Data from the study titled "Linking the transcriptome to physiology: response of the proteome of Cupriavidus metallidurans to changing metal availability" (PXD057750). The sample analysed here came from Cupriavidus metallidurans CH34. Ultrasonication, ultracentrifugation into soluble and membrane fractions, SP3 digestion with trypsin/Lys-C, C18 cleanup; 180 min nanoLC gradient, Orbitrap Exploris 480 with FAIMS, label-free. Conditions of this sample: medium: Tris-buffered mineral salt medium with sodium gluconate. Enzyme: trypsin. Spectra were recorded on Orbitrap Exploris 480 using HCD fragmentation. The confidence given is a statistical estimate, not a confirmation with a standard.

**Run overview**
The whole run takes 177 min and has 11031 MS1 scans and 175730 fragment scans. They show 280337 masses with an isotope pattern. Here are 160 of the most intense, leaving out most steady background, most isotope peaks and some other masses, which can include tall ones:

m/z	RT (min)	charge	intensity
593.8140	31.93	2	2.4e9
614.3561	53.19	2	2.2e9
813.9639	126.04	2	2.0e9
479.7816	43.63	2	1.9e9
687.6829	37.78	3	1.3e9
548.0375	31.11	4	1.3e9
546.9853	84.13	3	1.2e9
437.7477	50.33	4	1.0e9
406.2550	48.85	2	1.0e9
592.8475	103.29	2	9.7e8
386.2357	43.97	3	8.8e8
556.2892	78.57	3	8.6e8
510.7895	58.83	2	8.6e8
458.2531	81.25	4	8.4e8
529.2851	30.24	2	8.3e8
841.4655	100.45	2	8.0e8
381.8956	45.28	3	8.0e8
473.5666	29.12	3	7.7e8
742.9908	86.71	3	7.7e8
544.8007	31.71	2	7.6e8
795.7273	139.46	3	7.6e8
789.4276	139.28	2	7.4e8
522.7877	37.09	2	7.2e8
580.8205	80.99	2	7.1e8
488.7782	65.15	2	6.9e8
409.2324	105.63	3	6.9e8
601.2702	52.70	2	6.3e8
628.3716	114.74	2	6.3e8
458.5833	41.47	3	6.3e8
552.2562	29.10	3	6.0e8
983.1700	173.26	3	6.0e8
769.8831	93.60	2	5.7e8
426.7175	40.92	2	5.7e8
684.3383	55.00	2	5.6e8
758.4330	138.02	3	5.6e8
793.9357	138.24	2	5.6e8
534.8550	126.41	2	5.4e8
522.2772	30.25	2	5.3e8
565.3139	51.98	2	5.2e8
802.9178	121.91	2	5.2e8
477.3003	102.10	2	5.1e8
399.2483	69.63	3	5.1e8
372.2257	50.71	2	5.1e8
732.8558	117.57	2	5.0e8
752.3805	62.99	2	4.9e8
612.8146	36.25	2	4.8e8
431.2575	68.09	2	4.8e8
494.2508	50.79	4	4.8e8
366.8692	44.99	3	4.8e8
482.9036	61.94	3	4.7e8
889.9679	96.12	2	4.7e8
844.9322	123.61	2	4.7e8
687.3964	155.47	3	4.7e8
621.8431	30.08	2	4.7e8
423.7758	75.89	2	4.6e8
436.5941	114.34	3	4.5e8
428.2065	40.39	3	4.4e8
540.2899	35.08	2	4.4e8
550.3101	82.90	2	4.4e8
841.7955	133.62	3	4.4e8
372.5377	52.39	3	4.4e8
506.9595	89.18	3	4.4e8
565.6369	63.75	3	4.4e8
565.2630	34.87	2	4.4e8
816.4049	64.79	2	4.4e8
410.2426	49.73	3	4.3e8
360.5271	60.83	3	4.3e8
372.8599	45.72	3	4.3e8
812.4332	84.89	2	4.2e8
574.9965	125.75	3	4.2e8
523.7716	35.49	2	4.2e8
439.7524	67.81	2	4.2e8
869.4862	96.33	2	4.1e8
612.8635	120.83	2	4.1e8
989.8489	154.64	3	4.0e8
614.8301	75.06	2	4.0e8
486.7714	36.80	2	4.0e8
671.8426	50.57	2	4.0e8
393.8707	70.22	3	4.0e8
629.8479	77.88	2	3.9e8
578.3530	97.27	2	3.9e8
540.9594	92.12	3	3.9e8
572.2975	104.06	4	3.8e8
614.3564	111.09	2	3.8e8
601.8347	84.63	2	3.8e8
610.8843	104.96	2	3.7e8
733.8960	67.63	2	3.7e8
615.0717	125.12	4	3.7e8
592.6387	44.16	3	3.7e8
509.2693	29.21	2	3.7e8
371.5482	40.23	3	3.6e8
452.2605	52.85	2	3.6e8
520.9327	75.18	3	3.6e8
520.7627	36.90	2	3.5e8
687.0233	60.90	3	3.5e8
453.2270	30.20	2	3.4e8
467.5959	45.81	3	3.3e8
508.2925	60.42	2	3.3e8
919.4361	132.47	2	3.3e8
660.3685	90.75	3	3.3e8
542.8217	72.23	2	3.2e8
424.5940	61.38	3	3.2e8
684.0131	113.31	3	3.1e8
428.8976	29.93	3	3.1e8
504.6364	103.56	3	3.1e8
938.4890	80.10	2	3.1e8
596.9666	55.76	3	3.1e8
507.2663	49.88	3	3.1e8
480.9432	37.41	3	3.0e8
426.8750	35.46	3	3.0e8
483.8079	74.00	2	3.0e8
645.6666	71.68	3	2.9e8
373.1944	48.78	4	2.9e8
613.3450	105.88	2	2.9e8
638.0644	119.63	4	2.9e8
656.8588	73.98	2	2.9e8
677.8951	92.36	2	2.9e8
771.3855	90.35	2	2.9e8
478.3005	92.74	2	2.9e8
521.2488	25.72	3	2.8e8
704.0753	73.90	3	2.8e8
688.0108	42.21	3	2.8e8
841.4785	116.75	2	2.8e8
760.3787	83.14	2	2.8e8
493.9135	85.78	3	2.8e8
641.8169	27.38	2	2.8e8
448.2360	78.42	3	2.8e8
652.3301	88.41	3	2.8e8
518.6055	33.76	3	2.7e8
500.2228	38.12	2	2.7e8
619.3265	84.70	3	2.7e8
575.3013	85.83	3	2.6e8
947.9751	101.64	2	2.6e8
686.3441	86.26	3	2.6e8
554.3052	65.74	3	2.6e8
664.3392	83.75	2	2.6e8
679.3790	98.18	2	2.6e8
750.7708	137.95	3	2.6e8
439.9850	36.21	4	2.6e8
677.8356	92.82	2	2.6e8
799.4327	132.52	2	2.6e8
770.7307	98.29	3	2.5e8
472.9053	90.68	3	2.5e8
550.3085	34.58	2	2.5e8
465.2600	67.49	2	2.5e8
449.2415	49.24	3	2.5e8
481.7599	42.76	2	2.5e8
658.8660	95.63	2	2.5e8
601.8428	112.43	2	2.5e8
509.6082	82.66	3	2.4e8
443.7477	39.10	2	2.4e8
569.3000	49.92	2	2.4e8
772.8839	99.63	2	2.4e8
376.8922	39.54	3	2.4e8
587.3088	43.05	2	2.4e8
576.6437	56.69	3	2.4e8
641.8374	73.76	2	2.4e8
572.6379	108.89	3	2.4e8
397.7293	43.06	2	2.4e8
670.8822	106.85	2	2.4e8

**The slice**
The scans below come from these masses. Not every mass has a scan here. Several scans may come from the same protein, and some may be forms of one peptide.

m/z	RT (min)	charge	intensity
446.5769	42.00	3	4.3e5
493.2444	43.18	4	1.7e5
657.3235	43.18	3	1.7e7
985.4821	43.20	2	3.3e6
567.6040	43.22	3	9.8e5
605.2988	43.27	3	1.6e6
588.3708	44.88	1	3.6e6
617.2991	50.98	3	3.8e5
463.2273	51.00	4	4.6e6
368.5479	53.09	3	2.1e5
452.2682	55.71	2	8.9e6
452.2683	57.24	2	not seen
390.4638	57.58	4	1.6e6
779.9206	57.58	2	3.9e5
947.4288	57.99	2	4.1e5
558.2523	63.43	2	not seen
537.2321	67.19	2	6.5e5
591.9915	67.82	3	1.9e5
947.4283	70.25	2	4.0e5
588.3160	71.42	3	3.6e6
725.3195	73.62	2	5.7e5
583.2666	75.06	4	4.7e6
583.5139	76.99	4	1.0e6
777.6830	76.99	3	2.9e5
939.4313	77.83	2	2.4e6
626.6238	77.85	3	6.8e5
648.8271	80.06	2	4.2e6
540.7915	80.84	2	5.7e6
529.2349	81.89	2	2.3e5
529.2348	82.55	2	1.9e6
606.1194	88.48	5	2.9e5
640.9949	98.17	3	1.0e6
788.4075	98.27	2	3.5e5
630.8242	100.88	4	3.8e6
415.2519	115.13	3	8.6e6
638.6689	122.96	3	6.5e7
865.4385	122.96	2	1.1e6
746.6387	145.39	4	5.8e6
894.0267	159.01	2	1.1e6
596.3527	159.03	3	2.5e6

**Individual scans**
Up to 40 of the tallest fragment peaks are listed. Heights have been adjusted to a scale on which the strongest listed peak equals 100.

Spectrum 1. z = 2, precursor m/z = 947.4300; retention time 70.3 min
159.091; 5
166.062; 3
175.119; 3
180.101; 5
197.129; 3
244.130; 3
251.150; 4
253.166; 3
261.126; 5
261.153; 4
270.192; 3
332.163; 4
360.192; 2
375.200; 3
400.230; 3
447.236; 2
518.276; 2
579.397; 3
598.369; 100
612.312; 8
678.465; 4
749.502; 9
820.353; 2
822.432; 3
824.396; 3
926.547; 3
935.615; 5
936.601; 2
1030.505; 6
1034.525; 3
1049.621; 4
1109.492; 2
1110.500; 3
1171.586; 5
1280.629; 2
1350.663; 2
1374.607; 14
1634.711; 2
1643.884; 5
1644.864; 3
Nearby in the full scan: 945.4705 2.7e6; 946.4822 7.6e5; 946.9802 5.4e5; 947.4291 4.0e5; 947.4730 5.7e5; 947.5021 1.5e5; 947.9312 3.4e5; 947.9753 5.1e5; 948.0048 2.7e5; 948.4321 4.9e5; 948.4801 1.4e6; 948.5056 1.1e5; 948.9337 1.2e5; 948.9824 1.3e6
Suggested sequence: LM(ox)ASTPSC(cam)PIAGMADEAR - fairly confident
Protein: GMP synthase [glutamine-hydrolyzing] (guaA, Q1LND0)
Peak annotations:
  1374.607 y13
  1030.505 y10
  261.126 b2
  332.163 b3
  175.119 y1
  375.200 y3
  197.129 b2-CH4SO
  820.353 y8

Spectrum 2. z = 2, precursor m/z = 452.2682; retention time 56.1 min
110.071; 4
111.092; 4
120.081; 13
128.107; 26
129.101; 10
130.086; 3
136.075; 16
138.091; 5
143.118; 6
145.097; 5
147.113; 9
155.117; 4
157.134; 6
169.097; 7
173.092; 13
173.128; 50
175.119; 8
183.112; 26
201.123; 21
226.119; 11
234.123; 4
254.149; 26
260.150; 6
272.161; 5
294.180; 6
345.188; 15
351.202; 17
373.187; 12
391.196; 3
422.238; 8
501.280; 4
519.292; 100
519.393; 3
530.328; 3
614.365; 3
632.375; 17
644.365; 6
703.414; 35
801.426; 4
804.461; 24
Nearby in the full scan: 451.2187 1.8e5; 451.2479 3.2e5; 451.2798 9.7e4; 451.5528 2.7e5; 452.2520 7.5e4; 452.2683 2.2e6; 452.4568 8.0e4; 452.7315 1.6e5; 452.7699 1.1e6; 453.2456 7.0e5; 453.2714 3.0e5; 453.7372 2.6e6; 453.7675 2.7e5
Suggested sequence: VTALPAGFK - confident
Protein: GMP synthase [glutamine-hydrolyzing] (guaA, Q1LND0)
Peak annotations:
  519.292 y5
  173.128 a2
  703.414 y7
  254.149 b3-H2O
  183.112 b2-H2O
  804.461 y8
  201.123 b2
  351.202 y3
  632.375 y6
  120.081 F immonium
  173.092 TA internal
  373.187 PAGF internal
  226.119 PAG internal
  129.101 y1-H2O
  147.113 y1
  422.238 y4
  169.097 PA internal
  294.180 y2
  260.150 y5^2
  272.161 b3
  145.097 TA-CO internal
  130.086 y1-NH3

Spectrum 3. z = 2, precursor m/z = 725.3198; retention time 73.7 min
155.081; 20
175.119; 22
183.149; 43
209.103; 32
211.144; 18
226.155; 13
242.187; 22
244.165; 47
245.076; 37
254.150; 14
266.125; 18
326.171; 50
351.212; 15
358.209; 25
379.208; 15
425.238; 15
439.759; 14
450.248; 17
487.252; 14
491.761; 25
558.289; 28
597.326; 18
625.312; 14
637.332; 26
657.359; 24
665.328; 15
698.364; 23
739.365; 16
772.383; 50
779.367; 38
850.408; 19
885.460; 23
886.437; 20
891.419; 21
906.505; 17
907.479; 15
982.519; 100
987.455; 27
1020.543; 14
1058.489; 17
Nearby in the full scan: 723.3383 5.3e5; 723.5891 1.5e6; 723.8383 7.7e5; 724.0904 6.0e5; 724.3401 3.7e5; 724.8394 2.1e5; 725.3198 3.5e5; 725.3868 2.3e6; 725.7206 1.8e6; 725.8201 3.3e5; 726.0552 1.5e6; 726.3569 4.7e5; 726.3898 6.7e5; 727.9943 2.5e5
Suggested sequence: EDFATDEGHGMLK - tentative
Protein: GMP synthase [glutamine-hydrolyzing] (guaA, Q1LND0), if the peptide is right
Peak annotations:
  245.076 b2
  987.455 y9
  242.187 y2-H2O
  1058.489 y10
  625.312 y6-NH3

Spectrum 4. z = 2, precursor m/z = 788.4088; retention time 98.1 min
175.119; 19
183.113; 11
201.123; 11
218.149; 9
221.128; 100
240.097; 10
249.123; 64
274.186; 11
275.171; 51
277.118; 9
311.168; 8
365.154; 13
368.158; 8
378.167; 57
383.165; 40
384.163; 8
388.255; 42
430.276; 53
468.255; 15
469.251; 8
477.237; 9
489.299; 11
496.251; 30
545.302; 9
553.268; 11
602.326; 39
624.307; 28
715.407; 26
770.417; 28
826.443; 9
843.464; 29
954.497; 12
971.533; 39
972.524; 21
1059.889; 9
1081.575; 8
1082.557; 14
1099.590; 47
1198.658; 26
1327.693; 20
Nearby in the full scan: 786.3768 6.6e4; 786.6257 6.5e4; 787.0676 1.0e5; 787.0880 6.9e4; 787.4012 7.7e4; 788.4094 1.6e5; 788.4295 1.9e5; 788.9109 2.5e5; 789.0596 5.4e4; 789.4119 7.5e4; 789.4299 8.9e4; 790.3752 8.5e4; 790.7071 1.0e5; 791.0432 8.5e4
Suggested sequence: unassigned

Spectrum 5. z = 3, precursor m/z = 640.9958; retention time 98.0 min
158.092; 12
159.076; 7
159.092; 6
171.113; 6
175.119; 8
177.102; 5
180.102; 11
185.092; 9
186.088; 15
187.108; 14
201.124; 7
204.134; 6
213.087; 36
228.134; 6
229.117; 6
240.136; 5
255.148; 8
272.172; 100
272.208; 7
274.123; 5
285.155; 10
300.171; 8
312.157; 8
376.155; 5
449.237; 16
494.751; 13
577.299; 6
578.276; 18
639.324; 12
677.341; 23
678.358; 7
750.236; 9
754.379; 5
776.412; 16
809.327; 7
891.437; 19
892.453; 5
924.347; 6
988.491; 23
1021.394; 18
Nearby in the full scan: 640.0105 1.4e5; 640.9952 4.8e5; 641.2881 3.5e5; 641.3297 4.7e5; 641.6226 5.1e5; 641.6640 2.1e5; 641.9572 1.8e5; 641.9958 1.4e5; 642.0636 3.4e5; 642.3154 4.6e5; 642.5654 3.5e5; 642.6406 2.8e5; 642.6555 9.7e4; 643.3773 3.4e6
Suggested sequence: WLAQGTIYPDVVESGGTK - fairly confident
Protein: GMP synthase [glutamine-hydrolyzing] (guaA, Q1LND0)
Peak annotations:
  272.172 a2
  213.087 PD internal
  677.341 y7
  988.491 y10
  891.437 y9
  578.276 y6
  776.412 y8
  449.237 y5
  186.088 QG internal
  494.751 y10^2
  639.324 b6-H2O
  158.092 QG-CO internal
  185.092 PD-CO internal
  300.171 b2
  312.157 PDV internal
  159.076 GT internal
  201.124 VE-CO internal
  159.092 W immonium
  229.117 VE internal

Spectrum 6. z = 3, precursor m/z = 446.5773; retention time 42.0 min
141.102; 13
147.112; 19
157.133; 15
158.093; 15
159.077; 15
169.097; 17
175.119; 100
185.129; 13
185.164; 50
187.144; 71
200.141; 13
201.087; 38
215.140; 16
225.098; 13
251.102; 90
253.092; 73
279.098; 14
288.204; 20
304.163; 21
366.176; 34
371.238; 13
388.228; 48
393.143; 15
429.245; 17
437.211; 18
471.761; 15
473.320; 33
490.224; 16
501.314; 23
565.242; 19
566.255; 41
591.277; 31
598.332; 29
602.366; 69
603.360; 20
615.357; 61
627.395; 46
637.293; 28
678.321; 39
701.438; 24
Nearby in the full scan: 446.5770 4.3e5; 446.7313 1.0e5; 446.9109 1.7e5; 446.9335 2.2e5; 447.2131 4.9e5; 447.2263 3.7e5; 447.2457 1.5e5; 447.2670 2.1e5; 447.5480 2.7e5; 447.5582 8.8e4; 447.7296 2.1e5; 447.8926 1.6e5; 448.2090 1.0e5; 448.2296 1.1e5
Suggested sequence: DHIAEAVEK(cam)IR - leaning
Protein: GMP synthase [glutamine-hydrolyzing] (guaA, Q1LND0), if the peptide is right
Peak annotations:
  175.119 y1
  253.092 b2
  602.366 y4
  566.255 b5
  366.176 b3
  473.320 y3
  637.293 b6
  701.438 y5
  288.204 y2
  437.211 b4
  158.093 y1-NH3
  225.098 a2

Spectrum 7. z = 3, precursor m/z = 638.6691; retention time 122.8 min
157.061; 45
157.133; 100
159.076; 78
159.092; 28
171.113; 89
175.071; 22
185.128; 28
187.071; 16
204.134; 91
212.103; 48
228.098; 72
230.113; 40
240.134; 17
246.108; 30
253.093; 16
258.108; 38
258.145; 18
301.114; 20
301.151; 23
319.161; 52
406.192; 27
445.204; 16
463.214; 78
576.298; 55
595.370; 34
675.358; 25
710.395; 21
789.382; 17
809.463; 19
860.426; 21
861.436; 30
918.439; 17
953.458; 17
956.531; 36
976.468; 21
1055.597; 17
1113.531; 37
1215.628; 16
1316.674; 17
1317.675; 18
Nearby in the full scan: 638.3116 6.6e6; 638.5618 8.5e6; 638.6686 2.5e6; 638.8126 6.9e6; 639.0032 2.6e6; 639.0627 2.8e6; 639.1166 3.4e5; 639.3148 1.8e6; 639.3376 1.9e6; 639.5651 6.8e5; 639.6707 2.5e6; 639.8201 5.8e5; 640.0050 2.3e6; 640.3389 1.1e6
Suggested sequence: AIGDQLTC(cam)VFVDHGLLR - confident
Protein: GMP synthase [glutamine-hydrolyzing] (guaA, Q1LND0)
Peak annotations:
  157.133 a2
  956.531 y8
  595.370 y5
  861.436 b16-H2O^2
  185.128 b2
  710.395 y6
  301.114 GDQ internal
  809.463 y7
  1317.675 y11 iso1
  1316.674 y11
  1055.597 y9
  1215.628 y10

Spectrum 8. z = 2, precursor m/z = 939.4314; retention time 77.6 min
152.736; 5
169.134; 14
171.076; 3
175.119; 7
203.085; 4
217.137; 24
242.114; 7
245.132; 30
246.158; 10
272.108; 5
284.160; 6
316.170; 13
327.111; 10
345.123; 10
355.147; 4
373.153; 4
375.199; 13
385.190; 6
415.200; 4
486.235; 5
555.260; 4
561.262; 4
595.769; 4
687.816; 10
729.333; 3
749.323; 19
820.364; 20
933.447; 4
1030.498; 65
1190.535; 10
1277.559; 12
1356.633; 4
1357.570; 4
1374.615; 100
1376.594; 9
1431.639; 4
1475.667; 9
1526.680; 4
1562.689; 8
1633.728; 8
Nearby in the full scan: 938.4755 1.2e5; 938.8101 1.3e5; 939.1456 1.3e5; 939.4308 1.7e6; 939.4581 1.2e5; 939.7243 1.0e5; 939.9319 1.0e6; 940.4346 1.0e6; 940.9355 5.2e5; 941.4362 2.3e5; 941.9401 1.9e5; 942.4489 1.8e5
Against scan 1, this peptide measures about 16.00 Da lighter. Shared peaks include that scan's y1, y3, y8, y10 and y13. Moved by the same mass: scan 1's b2 to 245.132, b3 to 316.170.
Suggested sequence: LMASTPSC(cam)PIAGMADEAR - confident
Protein: GMP synthase [glutamine-hydrolyzing] (guaA, Q1LND0)
Peak annotations:
  1374.615 y13
  1030.498 y10
  245.132 b2
  217.137 a2
  820.364 y8
  749.323 y7
  316.170 b3
  375.199 y3
  1277.559 y12
  345.123 PSC(cam) internal
  1190.535 y11
  687.816 y13^2
  327.111 PSC(cam)-H2O internal
  246.158 y2
  1475.667 y14
  1562.689 y15
  1633.728 y16
  175.119 y1
  385.190 b4-H2O
  486.235 b5-H2O
  561.262 y5
  933.447 y9
  595.769 y11^2
  1357.570 y13-NH3
  203.085 MA internal
  555.260 PSC(cam)PI internal
  729.333 y14-H2O^2

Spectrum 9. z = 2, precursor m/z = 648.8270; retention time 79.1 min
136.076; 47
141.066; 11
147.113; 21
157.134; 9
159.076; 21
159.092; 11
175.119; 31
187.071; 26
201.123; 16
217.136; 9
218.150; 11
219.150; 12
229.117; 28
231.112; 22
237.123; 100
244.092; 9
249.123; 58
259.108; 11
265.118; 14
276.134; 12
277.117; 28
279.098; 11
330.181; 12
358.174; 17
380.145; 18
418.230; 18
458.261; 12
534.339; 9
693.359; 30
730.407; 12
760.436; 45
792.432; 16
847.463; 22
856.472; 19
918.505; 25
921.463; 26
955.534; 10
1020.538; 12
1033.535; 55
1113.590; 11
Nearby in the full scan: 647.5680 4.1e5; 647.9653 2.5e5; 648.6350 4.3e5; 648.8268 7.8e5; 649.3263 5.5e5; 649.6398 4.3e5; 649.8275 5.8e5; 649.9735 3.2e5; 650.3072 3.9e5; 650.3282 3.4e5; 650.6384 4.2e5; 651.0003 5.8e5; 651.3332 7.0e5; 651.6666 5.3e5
Suggested sequence: EFVEVFQAEAK - confident
Protein: GMP synthase [glutamine-hydrolyzing] (guaA, Q1LND0)
Peak annotations:
  249.123 a2
  693.359 y6
  277.117 b2
  921.463 y8
  147.113 y1
  418.230 y4
  358.174 b3-H2O
  201.123 y2-NH3
  792.432 y7
  1020.538 y9
  259.108 b2-H2O
  218.150 y2

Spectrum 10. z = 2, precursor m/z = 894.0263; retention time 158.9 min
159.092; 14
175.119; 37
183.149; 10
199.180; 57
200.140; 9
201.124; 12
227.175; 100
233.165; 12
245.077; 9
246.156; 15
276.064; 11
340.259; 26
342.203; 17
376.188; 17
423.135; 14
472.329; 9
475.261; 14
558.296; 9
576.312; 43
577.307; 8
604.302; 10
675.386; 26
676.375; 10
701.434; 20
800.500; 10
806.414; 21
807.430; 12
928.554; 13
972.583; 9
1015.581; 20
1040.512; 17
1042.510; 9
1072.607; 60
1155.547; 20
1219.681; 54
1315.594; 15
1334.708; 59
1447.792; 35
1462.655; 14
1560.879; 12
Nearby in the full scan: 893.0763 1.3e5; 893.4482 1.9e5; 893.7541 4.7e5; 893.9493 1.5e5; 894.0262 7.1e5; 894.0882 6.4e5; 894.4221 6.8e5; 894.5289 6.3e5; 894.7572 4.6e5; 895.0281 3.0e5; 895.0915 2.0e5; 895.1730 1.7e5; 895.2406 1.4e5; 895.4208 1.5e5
Suggested sequence: ILILDFGSQVTQLIAR - confident
Protein: GMP synthase [glutamine-hydrolyzing] (guaA, Q1LND0)
Peak annotations:
  227.175 b2
  1072.607 y10
  1334.708 y12
  199.180 a2
  1219.681 y11
  175.119 y1
  1447.792 y13
  340.259 b3
  1015.581 y9
  701.434 y6
  342.203 ILD internal
  246.156 y2
  928.554 y8
  201.124 VT internal
  1560.879 y14
  800.500 y7
  472.329 y4
Probable second peptide in the scan: FLDEVSLGDGAIFC(cam)DFSMVTSNVR (3+, m/z 893.75): b3 376.188, y4 475.261, y5 576.312, b5 604.302, y7 806.414, y10 1155.547, y12 1462.655

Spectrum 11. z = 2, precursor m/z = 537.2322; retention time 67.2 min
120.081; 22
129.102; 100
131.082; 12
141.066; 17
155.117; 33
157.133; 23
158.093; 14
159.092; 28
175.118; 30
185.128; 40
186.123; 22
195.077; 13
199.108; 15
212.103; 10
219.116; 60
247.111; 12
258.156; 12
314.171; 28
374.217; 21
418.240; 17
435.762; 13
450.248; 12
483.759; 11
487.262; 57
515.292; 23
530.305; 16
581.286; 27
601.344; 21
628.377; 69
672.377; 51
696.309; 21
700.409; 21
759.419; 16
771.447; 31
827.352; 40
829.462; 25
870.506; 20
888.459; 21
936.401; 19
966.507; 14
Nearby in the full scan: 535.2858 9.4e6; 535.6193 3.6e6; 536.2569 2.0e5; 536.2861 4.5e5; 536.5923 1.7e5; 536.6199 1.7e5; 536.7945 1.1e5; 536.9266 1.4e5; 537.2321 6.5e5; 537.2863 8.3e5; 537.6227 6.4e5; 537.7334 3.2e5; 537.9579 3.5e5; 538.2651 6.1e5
Suggested sequence: M(ox)VMDMFAGR - confident
Protein: GMP synthase [glutamine-hydrolyzing] (guaA, Q1LND0)
Peak annotations:
  219.116 a2
  827.352 y7
  175.118 y1
  581.286 y5
  120.081 F immonium
  696.309 y6
  158.093 y1-NH3
  450.248 y4
  247.111 b2
Probable second peptide in the scan: LAEMPLVSGR (2+, m/z 536.79): b2 185.128, b3 314.171, y4 418.240, y6 628.377, y7 759.419, y8 888.459

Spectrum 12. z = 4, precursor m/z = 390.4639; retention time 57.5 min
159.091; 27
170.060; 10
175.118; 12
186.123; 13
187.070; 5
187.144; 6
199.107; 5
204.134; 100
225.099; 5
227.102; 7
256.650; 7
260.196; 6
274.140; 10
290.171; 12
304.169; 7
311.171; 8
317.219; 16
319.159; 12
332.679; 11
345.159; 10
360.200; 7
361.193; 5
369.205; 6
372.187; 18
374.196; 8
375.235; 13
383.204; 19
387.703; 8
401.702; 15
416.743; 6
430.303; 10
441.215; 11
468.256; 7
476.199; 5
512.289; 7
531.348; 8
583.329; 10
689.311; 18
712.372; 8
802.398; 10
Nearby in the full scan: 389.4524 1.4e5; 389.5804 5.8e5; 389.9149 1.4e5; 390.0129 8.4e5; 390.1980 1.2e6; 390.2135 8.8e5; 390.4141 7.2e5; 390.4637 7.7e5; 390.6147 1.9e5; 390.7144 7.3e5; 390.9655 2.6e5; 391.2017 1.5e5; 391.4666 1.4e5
Suggested sequence: SHHNVGGLPETLGLK - confident
Protein: GMP synthase [glutamine-hydrolyzing] (guaA, Q1LND0)
Peak annotations:
  689.311 b7
  317.219 y3
  401.702 b8^2
  441.215 b9-H2O^2
  802.398 b8
  345.159 b7^2
  430.303 y4
  531.348 y5
  260.196 y2
  476.199 b4
  225.099 b2

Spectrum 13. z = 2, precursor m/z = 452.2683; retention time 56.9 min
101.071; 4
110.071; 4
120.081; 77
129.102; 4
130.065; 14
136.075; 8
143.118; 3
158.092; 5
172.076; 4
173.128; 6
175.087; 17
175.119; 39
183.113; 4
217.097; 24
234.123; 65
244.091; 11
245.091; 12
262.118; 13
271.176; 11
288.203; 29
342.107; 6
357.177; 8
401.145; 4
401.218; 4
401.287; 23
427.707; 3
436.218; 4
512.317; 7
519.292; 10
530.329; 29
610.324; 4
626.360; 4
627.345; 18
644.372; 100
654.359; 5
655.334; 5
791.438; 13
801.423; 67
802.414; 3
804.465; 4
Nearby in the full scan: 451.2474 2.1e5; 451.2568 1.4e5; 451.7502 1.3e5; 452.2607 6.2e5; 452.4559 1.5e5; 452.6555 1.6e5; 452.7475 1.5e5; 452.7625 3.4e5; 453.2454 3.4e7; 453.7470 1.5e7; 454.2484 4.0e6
Suggested sequence: VTALPAGFK - fairly confident
Protein: GMP synthase [glutamine-hydrolyzing] (guaA, Q1LND0)
Peak annotations:
  120.081 F immonium
  519.292 y5
  173.128 a2
  129.102 y1-H2O
  804.465 y8
  183.113 b2-H2O
Probable second peptide in the scan: NFNEILR (2+, m/z 453.24): y1 175.119, b2 262.118, y2 288.203, y3 401.287, y4 530.329, y5 644.372, y6 791.438

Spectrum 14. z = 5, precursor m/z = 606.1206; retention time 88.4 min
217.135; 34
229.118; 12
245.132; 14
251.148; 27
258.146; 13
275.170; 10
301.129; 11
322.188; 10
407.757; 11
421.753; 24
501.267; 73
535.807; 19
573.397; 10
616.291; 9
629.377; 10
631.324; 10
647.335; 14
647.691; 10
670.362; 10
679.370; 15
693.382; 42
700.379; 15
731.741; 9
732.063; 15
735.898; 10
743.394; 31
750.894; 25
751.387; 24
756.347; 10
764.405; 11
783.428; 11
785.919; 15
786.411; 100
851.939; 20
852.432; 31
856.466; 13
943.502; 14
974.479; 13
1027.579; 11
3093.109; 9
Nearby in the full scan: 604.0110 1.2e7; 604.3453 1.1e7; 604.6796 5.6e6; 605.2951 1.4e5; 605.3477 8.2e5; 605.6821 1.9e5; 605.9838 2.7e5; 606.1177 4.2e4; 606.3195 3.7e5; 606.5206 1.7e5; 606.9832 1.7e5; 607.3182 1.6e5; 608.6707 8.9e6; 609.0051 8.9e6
Suggested sequence: LHAK(cam)VVHIDASEQFLGHLTGVTDPEQK - doubtful; else LHAKVVH(cam)IDASEQFLGHLTGVTDPEQK - doubtful
Protein: GMP synthase [glutamine-hydrolyzing] (guaA, Q1LND0), if the peptide is right
Peak annotations for the first candidate:
  501.267 y4
  743.394 b13^2
  251.148 b2
  421.753 b7^2
  535.807 b9^2
  679.370 b12^2
  647.335 b17^3
  974.479 y9
  258.146 y2-NH3
  275.170 y2
  670.362 b12-H2O^2
  322.188 b3
  616.291 y5

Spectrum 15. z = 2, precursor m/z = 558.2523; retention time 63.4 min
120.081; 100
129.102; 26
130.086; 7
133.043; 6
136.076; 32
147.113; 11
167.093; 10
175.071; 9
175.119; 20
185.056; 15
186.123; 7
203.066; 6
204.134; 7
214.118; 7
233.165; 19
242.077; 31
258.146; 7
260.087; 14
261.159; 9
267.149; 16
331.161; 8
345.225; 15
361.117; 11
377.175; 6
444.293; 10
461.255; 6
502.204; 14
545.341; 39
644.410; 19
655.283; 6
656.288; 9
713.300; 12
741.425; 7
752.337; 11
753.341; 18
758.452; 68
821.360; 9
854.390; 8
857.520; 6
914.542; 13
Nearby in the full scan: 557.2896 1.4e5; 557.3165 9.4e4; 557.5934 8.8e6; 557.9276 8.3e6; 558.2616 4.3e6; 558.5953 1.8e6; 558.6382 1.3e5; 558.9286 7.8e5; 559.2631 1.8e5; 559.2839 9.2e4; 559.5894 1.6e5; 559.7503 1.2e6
Suggested sequence: FFC(cam)EAWQK - fairly confident
Protein: DUF1841 family protein (Rmet_1007, Q1LPN3)
Peak annotations:
  120.081 F immonium
  129.102 y1-H2O
  267.149 a2
  147.113 y1
  361.117 C(cam)EA internal
  821.360 y6
  130.086 y1-NH3
  258.146 y2-NH3
  133.043 C(cam) immonium
  461.255 y3
Probable second peptide in the scan: DSGVNVTVGLR (2+, m/z 558.80): y1 175.119, b2 203.066, b3 260.087, y3 345.225, y4 444.293, y5 545.341, y6 644.410, y7 758.452, y8 857.520, y9 914.542

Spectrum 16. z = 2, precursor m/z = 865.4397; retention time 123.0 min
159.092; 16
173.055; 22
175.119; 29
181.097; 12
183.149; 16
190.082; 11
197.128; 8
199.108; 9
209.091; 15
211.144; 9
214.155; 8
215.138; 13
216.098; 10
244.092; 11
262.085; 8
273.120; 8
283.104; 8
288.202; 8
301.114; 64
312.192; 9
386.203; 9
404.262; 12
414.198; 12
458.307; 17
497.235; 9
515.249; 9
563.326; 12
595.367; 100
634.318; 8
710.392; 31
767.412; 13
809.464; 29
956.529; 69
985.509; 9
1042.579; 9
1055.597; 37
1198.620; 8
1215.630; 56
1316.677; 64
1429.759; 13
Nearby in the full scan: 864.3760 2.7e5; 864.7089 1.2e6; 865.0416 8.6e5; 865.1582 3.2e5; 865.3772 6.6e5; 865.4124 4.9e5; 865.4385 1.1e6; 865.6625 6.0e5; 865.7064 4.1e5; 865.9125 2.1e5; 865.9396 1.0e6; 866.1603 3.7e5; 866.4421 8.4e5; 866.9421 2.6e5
Compared with scan 7, this peptide measures about 184.12 Da lighter. The two peak together, so the shorter may have broken off the longer in the ion source. Shared peaks include scan 7's y5, y6, y7, y8, y9, y10 and y11.
Suggested sequence: GDQLTC(cam)VFVDHGLLR - confident
Protein: GMP synthase [glutamine-hydrolyzing] (guaA, Q1LND0)
Peak annotations:
  595.367 y5
  956.529 y8
  1316.677 y11
  301.114 b3
  1215.630 y10
  1055.597 y9
  710.392 y6
  175.119 y1
  809.464 y7
  173.055 b2
  458.307 y4
  215.138 LT internal
  1429.759 y12
  414.198 b4
  244.092 DQ internal
  216.098 DQ-CO internal
  515.249 b5
  386.203 a4
  497.235 b5-H2O
  262.085 TC(cam) internal
  197.128 LT-H2O internal
  288.202 y2
  283.104 b3-H2O
  273.120 a3

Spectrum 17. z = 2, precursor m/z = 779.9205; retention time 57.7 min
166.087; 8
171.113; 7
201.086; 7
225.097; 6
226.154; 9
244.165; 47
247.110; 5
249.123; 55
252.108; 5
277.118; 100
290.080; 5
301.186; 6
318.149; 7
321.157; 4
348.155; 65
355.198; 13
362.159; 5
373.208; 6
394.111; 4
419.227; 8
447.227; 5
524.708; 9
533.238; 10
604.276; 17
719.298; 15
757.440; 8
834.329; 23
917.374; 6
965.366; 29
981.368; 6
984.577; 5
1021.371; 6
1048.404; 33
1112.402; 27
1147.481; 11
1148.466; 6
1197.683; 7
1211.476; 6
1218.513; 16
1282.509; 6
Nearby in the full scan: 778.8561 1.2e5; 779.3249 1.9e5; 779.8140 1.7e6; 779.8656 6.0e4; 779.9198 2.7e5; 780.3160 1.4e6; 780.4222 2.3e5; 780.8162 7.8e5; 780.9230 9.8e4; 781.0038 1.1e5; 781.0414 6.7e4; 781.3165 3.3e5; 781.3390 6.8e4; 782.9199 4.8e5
Suggested sequence: SHHNVGGLPETLGLK - fairly confident
Protein: GMP synthase [glutamine-hydrolyzing] (guaA, Q1LND0)
Peak annotations:
  757.440 y7
  1197.683 y12
  225.097 b2
  362.159 b3
  984.577 y10
Probable second peptide in the scan: FEAVM(ox)MDDAC(cam)EPK (2+, m/z 779.81): y2 244.165, b2 277.118, b3 348.155, y3 373.208, b4 447.227, y4 533.238, y5 604.276, y6 719.298, y7 834.329, y8 965.366, y9 1112.402, y10 1211.476, y11 1282.509

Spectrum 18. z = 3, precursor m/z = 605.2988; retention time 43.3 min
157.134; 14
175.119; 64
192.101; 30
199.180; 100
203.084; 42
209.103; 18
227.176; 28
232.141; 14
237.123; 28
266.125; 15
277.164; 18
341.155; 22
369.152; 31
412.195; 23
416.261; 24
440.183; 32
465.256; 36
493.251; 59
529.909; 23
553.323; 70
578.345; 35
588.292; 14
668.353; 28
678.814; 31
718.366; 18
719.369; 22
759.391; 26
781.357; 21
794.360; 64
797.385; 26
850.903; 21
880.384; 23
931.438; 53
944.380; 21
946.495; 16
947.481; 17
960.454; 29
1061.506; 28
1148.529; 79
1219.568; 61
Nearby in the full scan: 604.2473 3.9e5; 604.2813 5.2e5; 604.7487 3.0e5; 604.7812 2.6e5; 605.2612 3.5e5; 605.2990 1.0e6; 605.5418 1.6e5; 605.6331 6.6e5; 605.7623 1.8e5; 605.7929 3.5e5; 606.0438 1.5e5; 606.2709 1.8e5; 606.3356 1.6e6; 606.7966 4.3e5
Suggested sequence: ILSGSHASTYEDHQLR - confident
Protein: GMP synthase [glutamine-hydrolyzing] (guaA, Q1LND0)
Peak annotations:
  199.180 a2
  1148.529 y9
  553.323 y4
  794.360 y14^2
  175.119 y1
  1219.568 y10
  369.152 SGSH internal
  678.814 y11^2
  960.454 y7
  1061.506 y8
  668.353 y5
  227.176 b2
  797.385 y6
  416.261 y3
  529.909 y14^3
  850.903 y15^2
  277.164 y4^2
  209.103 HA internal
  266.125 HQ internal

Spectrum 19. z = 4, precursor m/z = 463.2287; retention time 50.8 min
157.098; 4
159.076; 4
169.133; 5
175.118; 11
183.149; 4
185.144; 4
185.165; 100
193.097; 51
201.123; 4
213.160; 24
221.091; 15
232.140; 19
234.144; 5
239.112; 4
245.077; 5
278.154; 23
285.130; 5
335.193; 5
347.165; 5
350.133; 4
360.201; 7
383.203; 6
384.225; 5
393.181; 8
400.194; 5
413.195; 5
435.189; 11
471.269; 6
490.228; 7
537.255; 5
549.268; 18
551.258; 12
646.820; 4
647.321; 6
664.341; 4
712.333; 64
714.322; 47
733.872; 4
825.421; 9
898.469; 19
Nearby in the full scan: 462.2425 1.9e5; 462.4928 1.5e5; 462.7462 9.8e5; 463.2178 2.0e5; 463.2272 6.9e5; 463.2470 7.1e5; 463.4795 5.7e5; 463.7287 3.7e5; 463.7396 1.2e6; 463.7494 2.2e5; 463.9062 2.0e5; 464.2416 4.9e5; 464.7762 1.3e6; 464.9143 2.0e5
Suggested sequence: GYYGVQFHPEVTHTSK - fairly confident
Protein: GMP synthase [glutamine-hydrolyzing] (guaA, Q1LND0)
Peak annotations:
  193.097 a2
  898.469 y8
  221.091 b2
  647.321 y11-NH3^2
  335.193 y3
  234.144 y2
  733.872 y13^2
  646.820 y11-H2O^2

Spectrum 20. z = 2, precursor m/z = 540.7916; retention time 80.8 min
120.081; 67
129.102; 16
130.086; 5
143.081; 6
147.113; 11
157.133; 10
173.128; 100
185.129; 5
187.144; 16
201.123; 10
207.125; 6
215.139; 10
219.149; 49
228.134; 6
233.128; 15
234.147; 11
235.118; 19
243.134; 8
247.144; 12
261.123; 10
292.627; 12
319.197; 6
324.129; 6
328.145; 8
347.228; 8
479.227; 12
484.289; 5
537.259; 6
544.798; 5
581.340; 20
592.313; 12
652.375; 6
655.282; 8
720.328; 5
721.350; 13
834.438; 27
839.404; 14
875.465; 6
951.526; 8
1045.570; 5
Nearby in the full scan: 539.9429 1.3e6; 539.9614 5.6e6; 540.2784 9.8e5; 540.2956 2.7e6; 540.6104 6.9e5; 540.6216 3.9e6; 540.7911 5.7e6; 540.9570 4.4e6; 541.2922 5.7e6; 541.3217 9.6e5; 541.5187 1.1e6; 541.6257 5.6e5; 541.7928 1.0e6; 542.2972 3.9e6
Suggested sequence: FVLEIC(cam)ATK - confident
Protein: GMP synthase [glutamine-hydrolyzing] (guaA, Q1LND0)
Peak annotations:
  120.081 F immonium
  219.149 a2
  834.438 y7
  129.102 y1-H2O
  721.350 y6
  247.144 b2
  592.313 y5
  479.227 y4
  147.113 y1
  319.197 y3
  130.086 y1-NH3

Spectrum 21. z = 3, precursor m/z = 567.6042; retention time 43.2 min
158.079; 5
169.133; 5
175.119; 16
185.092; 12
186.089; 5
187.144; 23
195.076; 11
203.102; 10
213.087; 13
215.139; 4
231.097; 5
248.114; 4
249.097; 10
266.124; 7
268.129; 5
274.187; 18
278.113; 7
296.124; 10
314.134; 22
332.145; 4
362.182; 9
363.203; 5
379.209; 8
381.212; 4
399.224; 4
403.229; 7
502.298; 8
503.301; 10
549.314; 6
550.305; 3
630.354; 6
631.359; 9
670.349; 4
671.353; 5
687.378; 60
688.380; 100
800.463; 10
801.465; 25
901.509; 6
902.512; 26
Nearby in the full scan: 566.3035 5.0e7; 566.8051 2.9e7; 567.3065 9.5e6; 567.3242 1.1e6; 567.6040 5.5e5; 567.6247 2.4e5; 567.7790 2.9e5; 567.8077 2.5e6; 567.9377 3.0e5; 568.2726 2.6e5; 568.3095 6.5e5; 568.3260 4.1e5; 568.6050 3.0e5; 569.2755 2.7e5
Suggested sequence: LSGSHASTYEDHQLR - doubtful
Protein: GMP synthase [glutamine-hydrolyzing] (guaA, Q1LND0), if the peptide is right
Peak annotations:
  175.119 y1
  362.182 b8-H2O^2

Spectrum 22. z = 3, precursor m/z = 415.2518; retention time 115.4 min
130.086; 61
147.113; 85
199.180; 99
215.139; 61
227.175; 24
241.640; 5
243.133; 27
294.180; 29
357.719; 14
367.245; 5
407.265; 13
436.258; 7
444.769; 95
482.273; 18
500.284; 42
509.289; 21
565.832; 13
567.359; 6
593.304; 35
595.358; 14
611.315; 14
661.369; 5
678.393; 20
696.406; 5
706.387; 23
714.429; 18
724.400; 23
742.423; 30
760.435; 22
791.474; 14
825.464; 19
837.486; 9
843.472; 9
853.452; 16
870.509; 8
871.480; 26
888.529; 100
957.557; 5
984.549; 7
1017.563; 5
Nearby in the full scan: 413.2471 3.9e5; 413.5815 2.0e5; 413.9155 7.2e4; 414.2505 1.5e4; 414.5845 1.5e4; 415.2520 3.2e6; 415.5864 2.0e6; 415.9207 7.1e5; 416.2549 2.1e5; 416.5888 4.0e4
Suggested sequence: LLEPLRDLFK - confident
Protein: GMP synthase [glutamine-hydrolyzing] (guaA, Q1LND0)
Peak annotations:
  888.529 y7
  199.180 a2
  444.769 y7^2
  147.113 y1
  130.086 y1-NH3
  215.139 LE-CO internal
  500.284 y8-H2O^2
  742.423 PLRDLF internal
  294.180 y2
  243.133 LE internal
  227.175 b2
  509.289 y8^2
  678.393 y5
  482.273 PLRD internal
  595.358 PLRDL internal
  791.474 y6
  565.832 y9^2
  407.265 y3
  837.486 b7
  436.258 y7-NH3^2
  661.369 y5-NH3
  367.245 PLR internal
  1017.563 y8

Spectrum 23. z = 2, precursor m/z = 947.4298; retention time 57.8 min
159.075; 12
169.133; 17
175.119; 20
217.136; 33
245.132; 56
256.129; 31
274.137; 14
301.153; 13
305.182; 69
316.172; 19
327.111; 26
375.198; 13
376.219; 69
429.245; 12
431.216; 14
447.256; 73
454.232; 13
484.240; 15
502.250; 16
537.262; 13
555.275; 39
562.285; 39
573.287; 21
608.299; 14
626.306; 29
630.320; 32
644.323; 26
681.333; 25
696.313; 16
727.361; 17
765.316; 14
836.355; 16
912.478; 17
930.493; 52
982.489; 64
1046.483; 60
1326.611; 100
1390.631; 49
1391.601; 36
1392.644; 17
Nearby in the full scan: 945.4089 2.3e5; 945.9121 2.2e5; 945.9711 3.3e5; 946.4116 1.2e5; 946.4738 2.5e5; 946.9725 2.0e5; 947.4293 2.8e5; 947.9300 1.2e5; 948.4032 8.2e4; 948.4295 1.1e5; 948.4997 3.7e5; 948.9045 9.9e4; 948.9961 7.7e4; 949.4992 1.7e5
Against scan 8, the neutral mass is about 16.00 Da heavier. The peaks in common include that scan's b2, b3, y1 and y3. Moved by the same mass: scan 8's y7 to 765.316, y8 to 836.355, y10 to 1046.483, y13 to 1390.631.
Suggested sequence: LMASTPSC(cam)PIAGM(ox)ADEAR - fairly confident
Protein: GMP synthase [glutamine-hydrolyzing] (guaA, Q1LND0)
Peak annotations:
  1326.611 y13-CH4SO
  982.489 y10-CH4SO
  1046.483 y10
  245.132 b2
  1390.631 y13
  217.136 a2
  175.119 y1
  316.172 b3
  836.355 y8
  765.316 y7
  375.198 y3

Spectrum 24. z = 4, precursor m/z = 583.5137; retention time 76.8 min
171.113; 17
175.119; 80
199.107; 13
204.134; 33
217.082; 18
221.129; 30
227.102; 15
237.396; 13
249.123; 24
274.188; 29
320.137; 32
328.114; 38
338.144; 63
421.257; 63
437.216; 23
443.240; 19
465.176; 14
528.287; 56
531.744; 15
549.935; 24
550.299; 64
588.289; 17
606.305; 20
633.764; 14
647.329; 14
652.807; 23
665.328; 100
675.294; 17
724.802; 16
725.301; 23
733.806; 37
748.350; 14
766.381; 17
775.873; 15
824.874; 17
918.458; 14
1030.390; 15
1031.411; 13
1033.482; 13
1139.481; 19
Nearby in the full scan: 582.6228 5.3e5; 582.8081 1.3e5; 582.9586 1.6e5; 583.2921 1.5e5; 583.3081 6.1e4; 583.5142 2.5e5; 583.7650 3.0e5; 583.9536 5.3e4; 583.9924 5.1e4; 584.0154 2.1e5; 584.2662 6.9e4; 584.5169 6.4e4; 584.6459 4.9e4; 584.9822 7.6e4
Suggested sequence: EAHVYC(cam)EIHPN(deam)DVTDEFVR - fairly confident
Protein: GMP synthase [glutamine-hydrolyzing] (guaA, Q1LND0)
Peak annotations:
  665.328 y5
  175.119 y1
  550.299 y4
  421.257 y3
  338.144 b3
  328.114 PN(deam)D internal
  733.806 b12^2
  320.137 b3-H2O
  274.188 y2
  725.301 b12-H2O^2 iso1
  437.216 b4
  217.082 TD internal
  766.381 y6
  724.802 b12-H2O^2
  465.176 HPN(deam)D internal

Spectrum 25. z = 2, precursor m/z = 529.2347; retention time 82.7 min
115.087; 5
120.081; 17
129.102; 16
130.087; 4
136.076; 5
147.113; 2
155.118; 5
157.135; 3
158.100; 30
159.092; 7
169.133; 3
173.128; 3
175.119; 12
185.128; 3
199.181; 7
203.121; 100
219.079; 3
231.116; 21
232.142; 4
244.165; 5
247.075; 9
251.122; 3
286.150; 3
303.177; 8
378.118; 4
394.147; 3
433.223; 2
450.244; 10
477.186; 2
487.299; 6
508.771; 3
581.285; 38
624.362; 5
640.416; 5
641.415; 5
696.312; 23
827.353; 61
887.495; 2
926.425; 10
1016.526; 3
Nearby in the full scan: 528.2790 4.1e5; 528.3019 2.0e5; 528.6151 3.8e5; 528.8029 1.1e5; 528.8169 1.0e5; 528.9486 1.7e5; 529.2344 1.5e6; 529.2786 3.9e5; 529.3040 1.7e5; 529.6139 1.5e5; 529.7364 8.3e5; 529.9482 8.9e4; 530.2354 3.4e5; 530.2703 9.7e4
Relative to scan 11, this peptide measures about 16.00 Da lighter. Shared peaks include scan 11's y1, y4, y5, y6 and y7. Shifted by that mass: that scan's b2 to 231.116.
Suggested sequence: MVMDMFAGR - confident
Protein: GMP synthase [glutamine-hydrolyzing] (guaA, Q1LND0)
Peak annotations:
  203.121 a2
  827.353 y7
  581.285 y5
  696.312 y6
  231.116 b2
  120.081 F immonium
  175.119 y1
  926.425 y8
  450.244 y4
  247.075 MD internal
  303.177 y3
  378.118 MDM internal
  232.142 y2
  286.150 y3-NH3
  219.079 MD-CO internal
  433.223 y4-NH3
  477.186 b4

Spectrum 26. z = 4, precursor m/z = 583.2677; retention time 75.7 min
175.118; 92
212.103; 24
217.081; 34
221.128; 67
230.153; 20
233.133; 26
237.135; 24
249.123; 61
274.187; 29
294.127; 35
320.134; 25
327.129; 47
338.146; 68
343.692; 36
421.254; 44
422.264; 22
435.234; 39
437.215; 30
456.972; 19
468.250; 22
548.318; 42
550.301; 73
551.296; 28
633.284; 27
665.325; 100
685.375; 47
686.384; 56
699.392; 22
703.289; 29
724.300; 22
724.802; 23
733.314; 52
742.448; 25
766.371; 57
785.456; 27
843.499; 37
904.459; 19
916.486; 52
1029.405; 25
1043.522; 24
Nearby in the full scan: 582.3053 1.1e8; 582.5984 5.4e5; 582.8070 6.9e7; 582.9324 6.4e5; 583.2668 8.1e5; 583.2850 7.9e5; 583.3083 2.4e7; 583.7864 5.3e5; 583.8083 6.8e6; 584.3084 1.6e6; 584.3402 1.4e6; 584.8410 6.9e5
Against scan 24, the neutral mass is about 0.98 Da lighter. Shared peaks include scan 24's b3, b4, y1, y2, y3, y4, y5 and y6. Moved by the same mass, divided by the ion's charge: scan 24's b12^2 to 733.314.
Suggested sequence: EAHVYC(cam)EIHPNDVTDEFVR - confident
Protein: GMP synthase [glutamine-hydrolyzing] (guaA, Q1LND0)
Peak annotations:
  665.325 y5
  175.118 y1
  550.301 y4
  338.146 b3
  766.371 y6
  733.314 b12^2
  327.129 PND internal
  421.254 y3
  437.215 b4
  274.187 y2
  320.134 b3-H2O
  724.802 b12-NH3^2
  724.300 b12-H2O^2

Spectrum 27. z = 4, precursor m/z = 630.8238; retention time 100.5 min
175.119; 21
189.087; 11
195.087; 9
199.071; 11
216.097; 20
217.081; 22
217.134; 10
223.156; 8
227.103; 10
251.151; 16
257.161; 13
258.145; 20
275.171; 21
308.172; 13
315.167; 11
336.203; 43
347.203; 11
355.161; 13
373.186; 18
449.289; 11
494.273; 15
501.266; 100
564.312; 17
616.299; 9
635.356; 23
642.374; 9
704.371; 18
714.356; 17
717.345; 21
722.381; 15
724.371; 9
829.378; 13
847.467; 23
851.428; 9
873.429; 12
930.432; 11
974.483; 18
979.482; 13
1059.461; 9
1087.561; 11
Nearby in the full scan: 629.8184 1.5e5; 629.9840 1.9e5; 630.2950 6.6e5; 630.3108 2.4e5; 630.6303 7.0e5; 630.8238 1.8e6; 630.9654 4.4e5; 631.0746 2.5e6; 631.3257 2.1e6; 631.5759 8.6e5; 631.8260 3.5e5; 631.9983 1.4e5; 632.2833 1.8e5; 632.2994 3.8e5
Suggested sequence: VVHIDASEQFLGHLTGVTDPEQK - confident
Protein: GMP synthase [glutamine-hydrolyzing] (guaA, Q1LND0)
Peak annotations:
  501.266 y4
  336.203 b3
  635.356 b6
  217.081 SE internal
  275.171 y2
  717.345 y6
  258.145 y2-NH3
  704.371 b7-H2O
  974.483 y9
  564.312 b5
  251.151 HI internal
  722.381 b7
  308.172 LGH internal
  257.161 y2-H2O
  979.482 b9
  355.161 PEQ internal
  873.429 y8
  189.087 SE-CO internal
  449.289 b4
  1087.561 y10
  199.071 SE-H2O internal
  227.103 PE internal
  195.087 GH internal
  851.428 b8
  616.299 y5
  223.156 HI-CO internal

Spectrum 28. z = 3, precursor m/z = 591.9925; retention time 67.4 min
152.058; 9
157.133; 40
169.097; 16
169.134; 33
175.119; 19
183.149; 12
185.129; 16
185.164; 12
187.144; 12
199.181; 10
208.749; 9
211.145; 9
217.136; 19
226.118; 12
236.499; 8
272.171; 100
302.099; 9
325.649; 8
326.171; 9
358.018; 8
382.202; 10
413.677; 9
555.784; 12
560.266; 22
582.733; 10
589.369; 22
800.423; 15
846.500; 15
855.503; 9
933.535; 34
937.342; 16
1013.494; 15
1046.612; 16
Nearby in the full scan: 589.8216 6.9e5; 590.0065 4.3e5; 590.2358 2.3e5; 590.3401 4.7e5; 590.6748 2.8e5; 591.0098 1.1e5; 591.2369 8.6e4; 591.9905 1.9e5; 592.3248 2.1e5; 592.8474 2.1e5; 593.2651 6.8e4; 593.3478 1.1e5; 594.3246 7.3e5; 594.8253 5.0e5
Suggested sequence: not identified

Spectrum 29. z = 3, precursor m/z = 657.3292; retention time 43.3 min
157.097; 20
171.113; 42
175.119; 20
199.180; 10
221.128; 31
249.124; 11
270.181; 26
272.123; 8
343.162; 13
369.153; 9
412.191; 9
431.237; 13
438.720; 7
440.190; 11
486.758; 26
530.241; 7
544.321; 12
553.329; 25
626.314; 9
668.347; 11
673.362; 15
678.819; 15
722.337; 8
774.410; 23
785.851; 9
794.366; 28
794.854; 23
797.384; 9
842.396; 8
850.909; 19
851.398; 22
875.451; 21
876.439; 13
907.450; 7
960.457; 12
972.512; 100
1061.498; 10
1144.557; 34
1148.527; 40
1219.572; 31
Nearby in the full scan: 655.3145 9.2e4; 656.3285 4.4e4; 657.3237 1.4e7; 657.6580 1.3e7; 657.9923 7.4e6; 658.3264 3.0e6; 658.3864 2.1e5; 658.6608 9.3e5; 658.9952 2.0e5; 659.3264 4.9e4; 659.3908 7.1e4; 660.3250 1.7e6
Compared with scan 18, the neutral mass is about 156.09 Da heavier. Recurring here: scan 18's y6, y7, y8, y9, y10, y11^2, y14^2 and y15^2.
Suggested sequence: GVILSGSHASTYEDHQLR - confident
Protein: GMP synthase [glutamine-hydrolyzing] (guaA, Q1LND0)
Peak annotations:
  1148.527 y9
  1219.572 y10
  794.366 y14^2
  270.181 b3
  175.119 y1
  157.097 b2
  850.909 y15^2
  678.819 y11^2
  960.457 y7
  668.347 y5
  1061.498 y8
  785.851 y14-NH3^2
  369.153 SGSH internal
  797.384 y6
  842.396 y15-NH3^2
  722.337 y12^2
  907.450 y16^2
Probable second peptide in the scan: AVGDPTTELGQAR (2+, m/z 657.84): b2 171.113, b4 343.162, y4 431.237, y5 544.321, y6 673.362, y7 774.410, y9 972.512, y11 1144.557

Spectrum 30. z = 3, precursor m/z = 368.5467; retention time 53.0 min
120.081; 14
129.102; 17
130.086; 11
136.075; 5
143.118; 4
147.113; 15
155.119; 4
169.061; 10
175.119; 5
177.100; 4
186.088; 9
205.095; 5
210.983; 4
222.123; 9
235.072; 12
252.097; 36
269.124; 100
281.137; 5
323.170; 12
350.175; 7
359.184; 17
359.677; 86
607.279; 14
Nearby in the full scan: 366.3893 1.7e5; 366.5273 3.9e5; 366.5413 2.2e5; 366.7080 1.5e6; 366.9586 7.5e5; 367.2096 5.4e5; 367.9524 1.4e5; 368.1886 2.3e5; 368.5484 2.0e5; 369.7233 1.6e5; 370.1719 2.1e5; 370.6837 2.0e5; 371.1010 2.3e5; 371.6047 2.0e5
Suggested sequence: unknown

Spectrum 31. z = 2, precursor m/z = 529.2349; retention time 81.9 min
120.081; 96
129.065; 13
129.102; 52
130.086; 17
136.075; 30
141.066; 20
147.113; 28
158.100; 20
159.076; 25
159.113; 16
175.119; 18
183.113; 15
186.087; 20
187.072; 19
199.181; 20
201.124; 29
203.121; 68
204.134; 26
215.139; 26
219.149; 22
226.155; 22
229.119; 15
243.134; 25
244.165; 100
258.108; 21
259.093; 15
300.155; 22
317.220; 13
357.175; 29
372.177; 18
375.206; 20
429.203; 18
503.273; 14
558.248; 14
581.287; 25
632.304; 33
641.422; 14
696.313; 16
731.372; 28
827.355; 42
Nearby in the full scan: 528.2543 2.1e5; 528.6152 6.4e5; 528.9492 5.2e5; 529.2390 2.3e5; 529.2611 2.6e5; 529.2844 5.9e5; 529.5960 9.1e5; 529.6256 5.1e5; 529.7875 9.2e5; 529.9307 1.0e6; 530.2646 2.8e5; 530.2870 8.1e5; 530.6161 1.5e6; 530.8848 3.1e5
Same precursor as scan 25. Recurring here: scan 25's y1, y5, y6 and y7.
Suggested sequence: MVMDMFAGR - confident
Protein: GMP synthase [glutamine-hydrolyzing] (guaA, Q1LND0)
Peak annotations:
  120.081 F immonium
  203.121 a2
  827.355 y7
  581.287 y5
  175.119 y1
  696.313 y6
Probable second peptide in the scan: ADLEELGQVEQMPK (3+, m/z 529.60): y1 147.113, b2 187.072, y2 244.165, b3 300.155, y3 375.206, y5 632.304, y6 731.372

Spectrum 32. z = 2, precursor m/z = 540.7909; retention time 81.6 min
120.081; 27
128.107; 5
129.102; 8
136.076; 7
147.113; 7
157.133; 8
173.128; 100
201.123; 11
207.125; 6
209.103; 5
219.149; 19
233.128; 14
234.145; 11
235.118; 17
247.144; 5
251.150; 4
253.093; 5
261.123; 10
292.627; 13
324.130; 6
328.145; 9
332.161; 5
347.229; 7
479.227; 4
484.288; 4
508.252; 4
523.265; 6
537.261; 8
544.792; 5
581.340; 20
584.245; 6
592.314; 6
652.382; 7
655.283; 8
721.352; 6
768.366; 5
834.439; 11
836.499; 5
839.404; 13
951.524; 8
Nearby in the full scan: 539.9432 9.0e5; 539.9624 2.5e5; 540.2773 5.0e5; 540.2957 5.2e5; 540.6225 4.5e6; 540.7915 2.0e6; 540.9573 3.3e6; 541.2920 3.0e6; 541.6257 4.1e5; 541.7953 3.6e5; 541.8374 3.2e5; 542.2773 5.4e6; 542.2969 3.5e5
The same precursor as scan 20. The peaks in common include that scan's b2, y1, y4, y5, y6 and y7.
Suggested sequence: FVLEIC(cam)ATK - confident
Protein: GMP synthase [glutamine-hydrolyzing] (guaA, Q1LND0)
Peak annotations:
  120.081 F immonium
  219.149 a2
  834.439 y7
  129.102 y1-H2O
  147.113 y1
  721.352 y6
  592.314 y5
  247.144 b2
  479.227 y4

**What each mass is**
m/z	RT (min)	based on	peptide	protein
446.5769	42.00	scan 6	DHIAEAVEK(cam)IR (uncertain)	guaA, if the peptide is right
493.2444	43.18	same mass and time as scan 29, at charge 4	GVILSGSHASTYEDHQLR	guaA
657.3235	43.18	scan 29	GVILSGSHASTYEDHQLR	guaA
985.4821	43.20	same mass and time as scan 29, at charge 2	GVILSGSHASTYEDHQLR	guaA
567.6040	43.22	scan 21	LSGSHASTYEDHQLR (only a guess)	guaA, if the peptide is right
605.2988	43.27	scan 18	ILSGSHASTYEDHQLR	guaA
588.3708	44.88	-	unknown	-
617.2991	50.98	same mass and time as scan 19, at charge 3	GYYGVQFHPEVTHTSK	guaA
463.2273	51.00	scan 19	GYYGVQFHPEVTHTSK	guaA
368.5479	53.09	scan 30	unknown	-
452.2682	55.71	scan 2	VTALPAGFK	guaA
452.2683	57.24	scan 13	VTALPAGFK	guaA
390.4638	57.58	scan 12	SHHNVGGLPETLGLK	guaA
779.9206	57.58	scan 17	SHHNVGGLPETLGLK	guaA
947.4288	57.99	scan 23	LMASTPSC(cam)PIAGM(ox)ADEAR	guaA
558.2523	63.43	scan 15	FFC(cam)EAWQK	DUF1841 family protein (Q1LPN3)
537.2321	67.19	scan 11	M(ox)VMDMFAGR	guaA
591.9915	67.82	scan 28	unknown	-
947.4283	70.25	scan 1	LM(ox)ASTPSC(cam)PIAGMADEAR	guaA
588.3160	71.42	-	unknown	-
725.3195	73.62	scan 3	EDFATDEGHGMLK (uncertain)	guaA, if the peptide is right
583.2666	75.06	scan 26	EAHVYC(cam)EIHPNDVTDEFVR	guaA
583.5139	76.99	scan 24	EAHVYC(cam)EIHPN(deam)DVTDEFVR	guaA
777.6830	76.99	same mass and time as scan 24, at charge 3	EAHVYC(cam)EIHPN(deam)DVTDEFVR	guaA
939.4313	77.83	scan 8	LMASTPSC(cam)PIAGMADEAR	guaA
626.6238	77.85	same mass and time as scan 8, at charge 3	LMASTPSC(cam)PIAGMADEAR	guaA
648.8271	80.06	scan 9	EFVEVFQAEAK	guaA
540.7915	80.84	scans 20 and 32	FVLEIC(cam)ATK	guaA
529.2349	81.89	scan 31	MVMDMFAGR	guaA
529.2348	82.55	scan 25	MVMDMFAGR	guaA
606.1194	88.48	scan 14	LHAK(cam)VVHIDASEQFLGHLTGVTDPEQK (only a guess)	guaA, if the peptide is right
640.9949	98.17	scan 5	WLAQGTIYPDVVESGGTK	guaA
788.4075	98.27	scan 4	unknown	-
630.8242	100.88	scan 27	VVHIDASEQFLGHLTGVTDPEQK	guaA
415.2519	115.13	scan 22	LLEPLRDLFK	guaA
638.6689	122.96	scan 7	AIGDQLTC(cam)VFVDHGLLR	guaA
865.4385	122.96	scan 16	GDQLTC(cam)VFVDHGLLR	guaA
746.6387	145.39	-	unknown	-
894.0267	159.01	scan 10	ILILDFGSQVTQLIAR	guaA
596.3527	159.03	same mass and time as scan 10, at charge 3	ILILDFGSQVTQLIAR	guaA

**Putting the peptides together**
- Scans 1, 2, 5, 7, 8, 9, 10, 11, 12, 13, 16, 17, 18, 19, 20, 22, 23, 24, 25, 26, 27, 29, 31 and 32: 16 peptides of GMP synthase [glutamine-hydrolyzing] (guaA, Q1LND0). These scans cover residues 5-20, 24-42, 48-65, 142-184, 192-200, 245-261, 267-275, 280-302, 309-319, 326-343 and 352-376 of its 539 residues. Scans 3, 6, 14 and 21 may belong here too.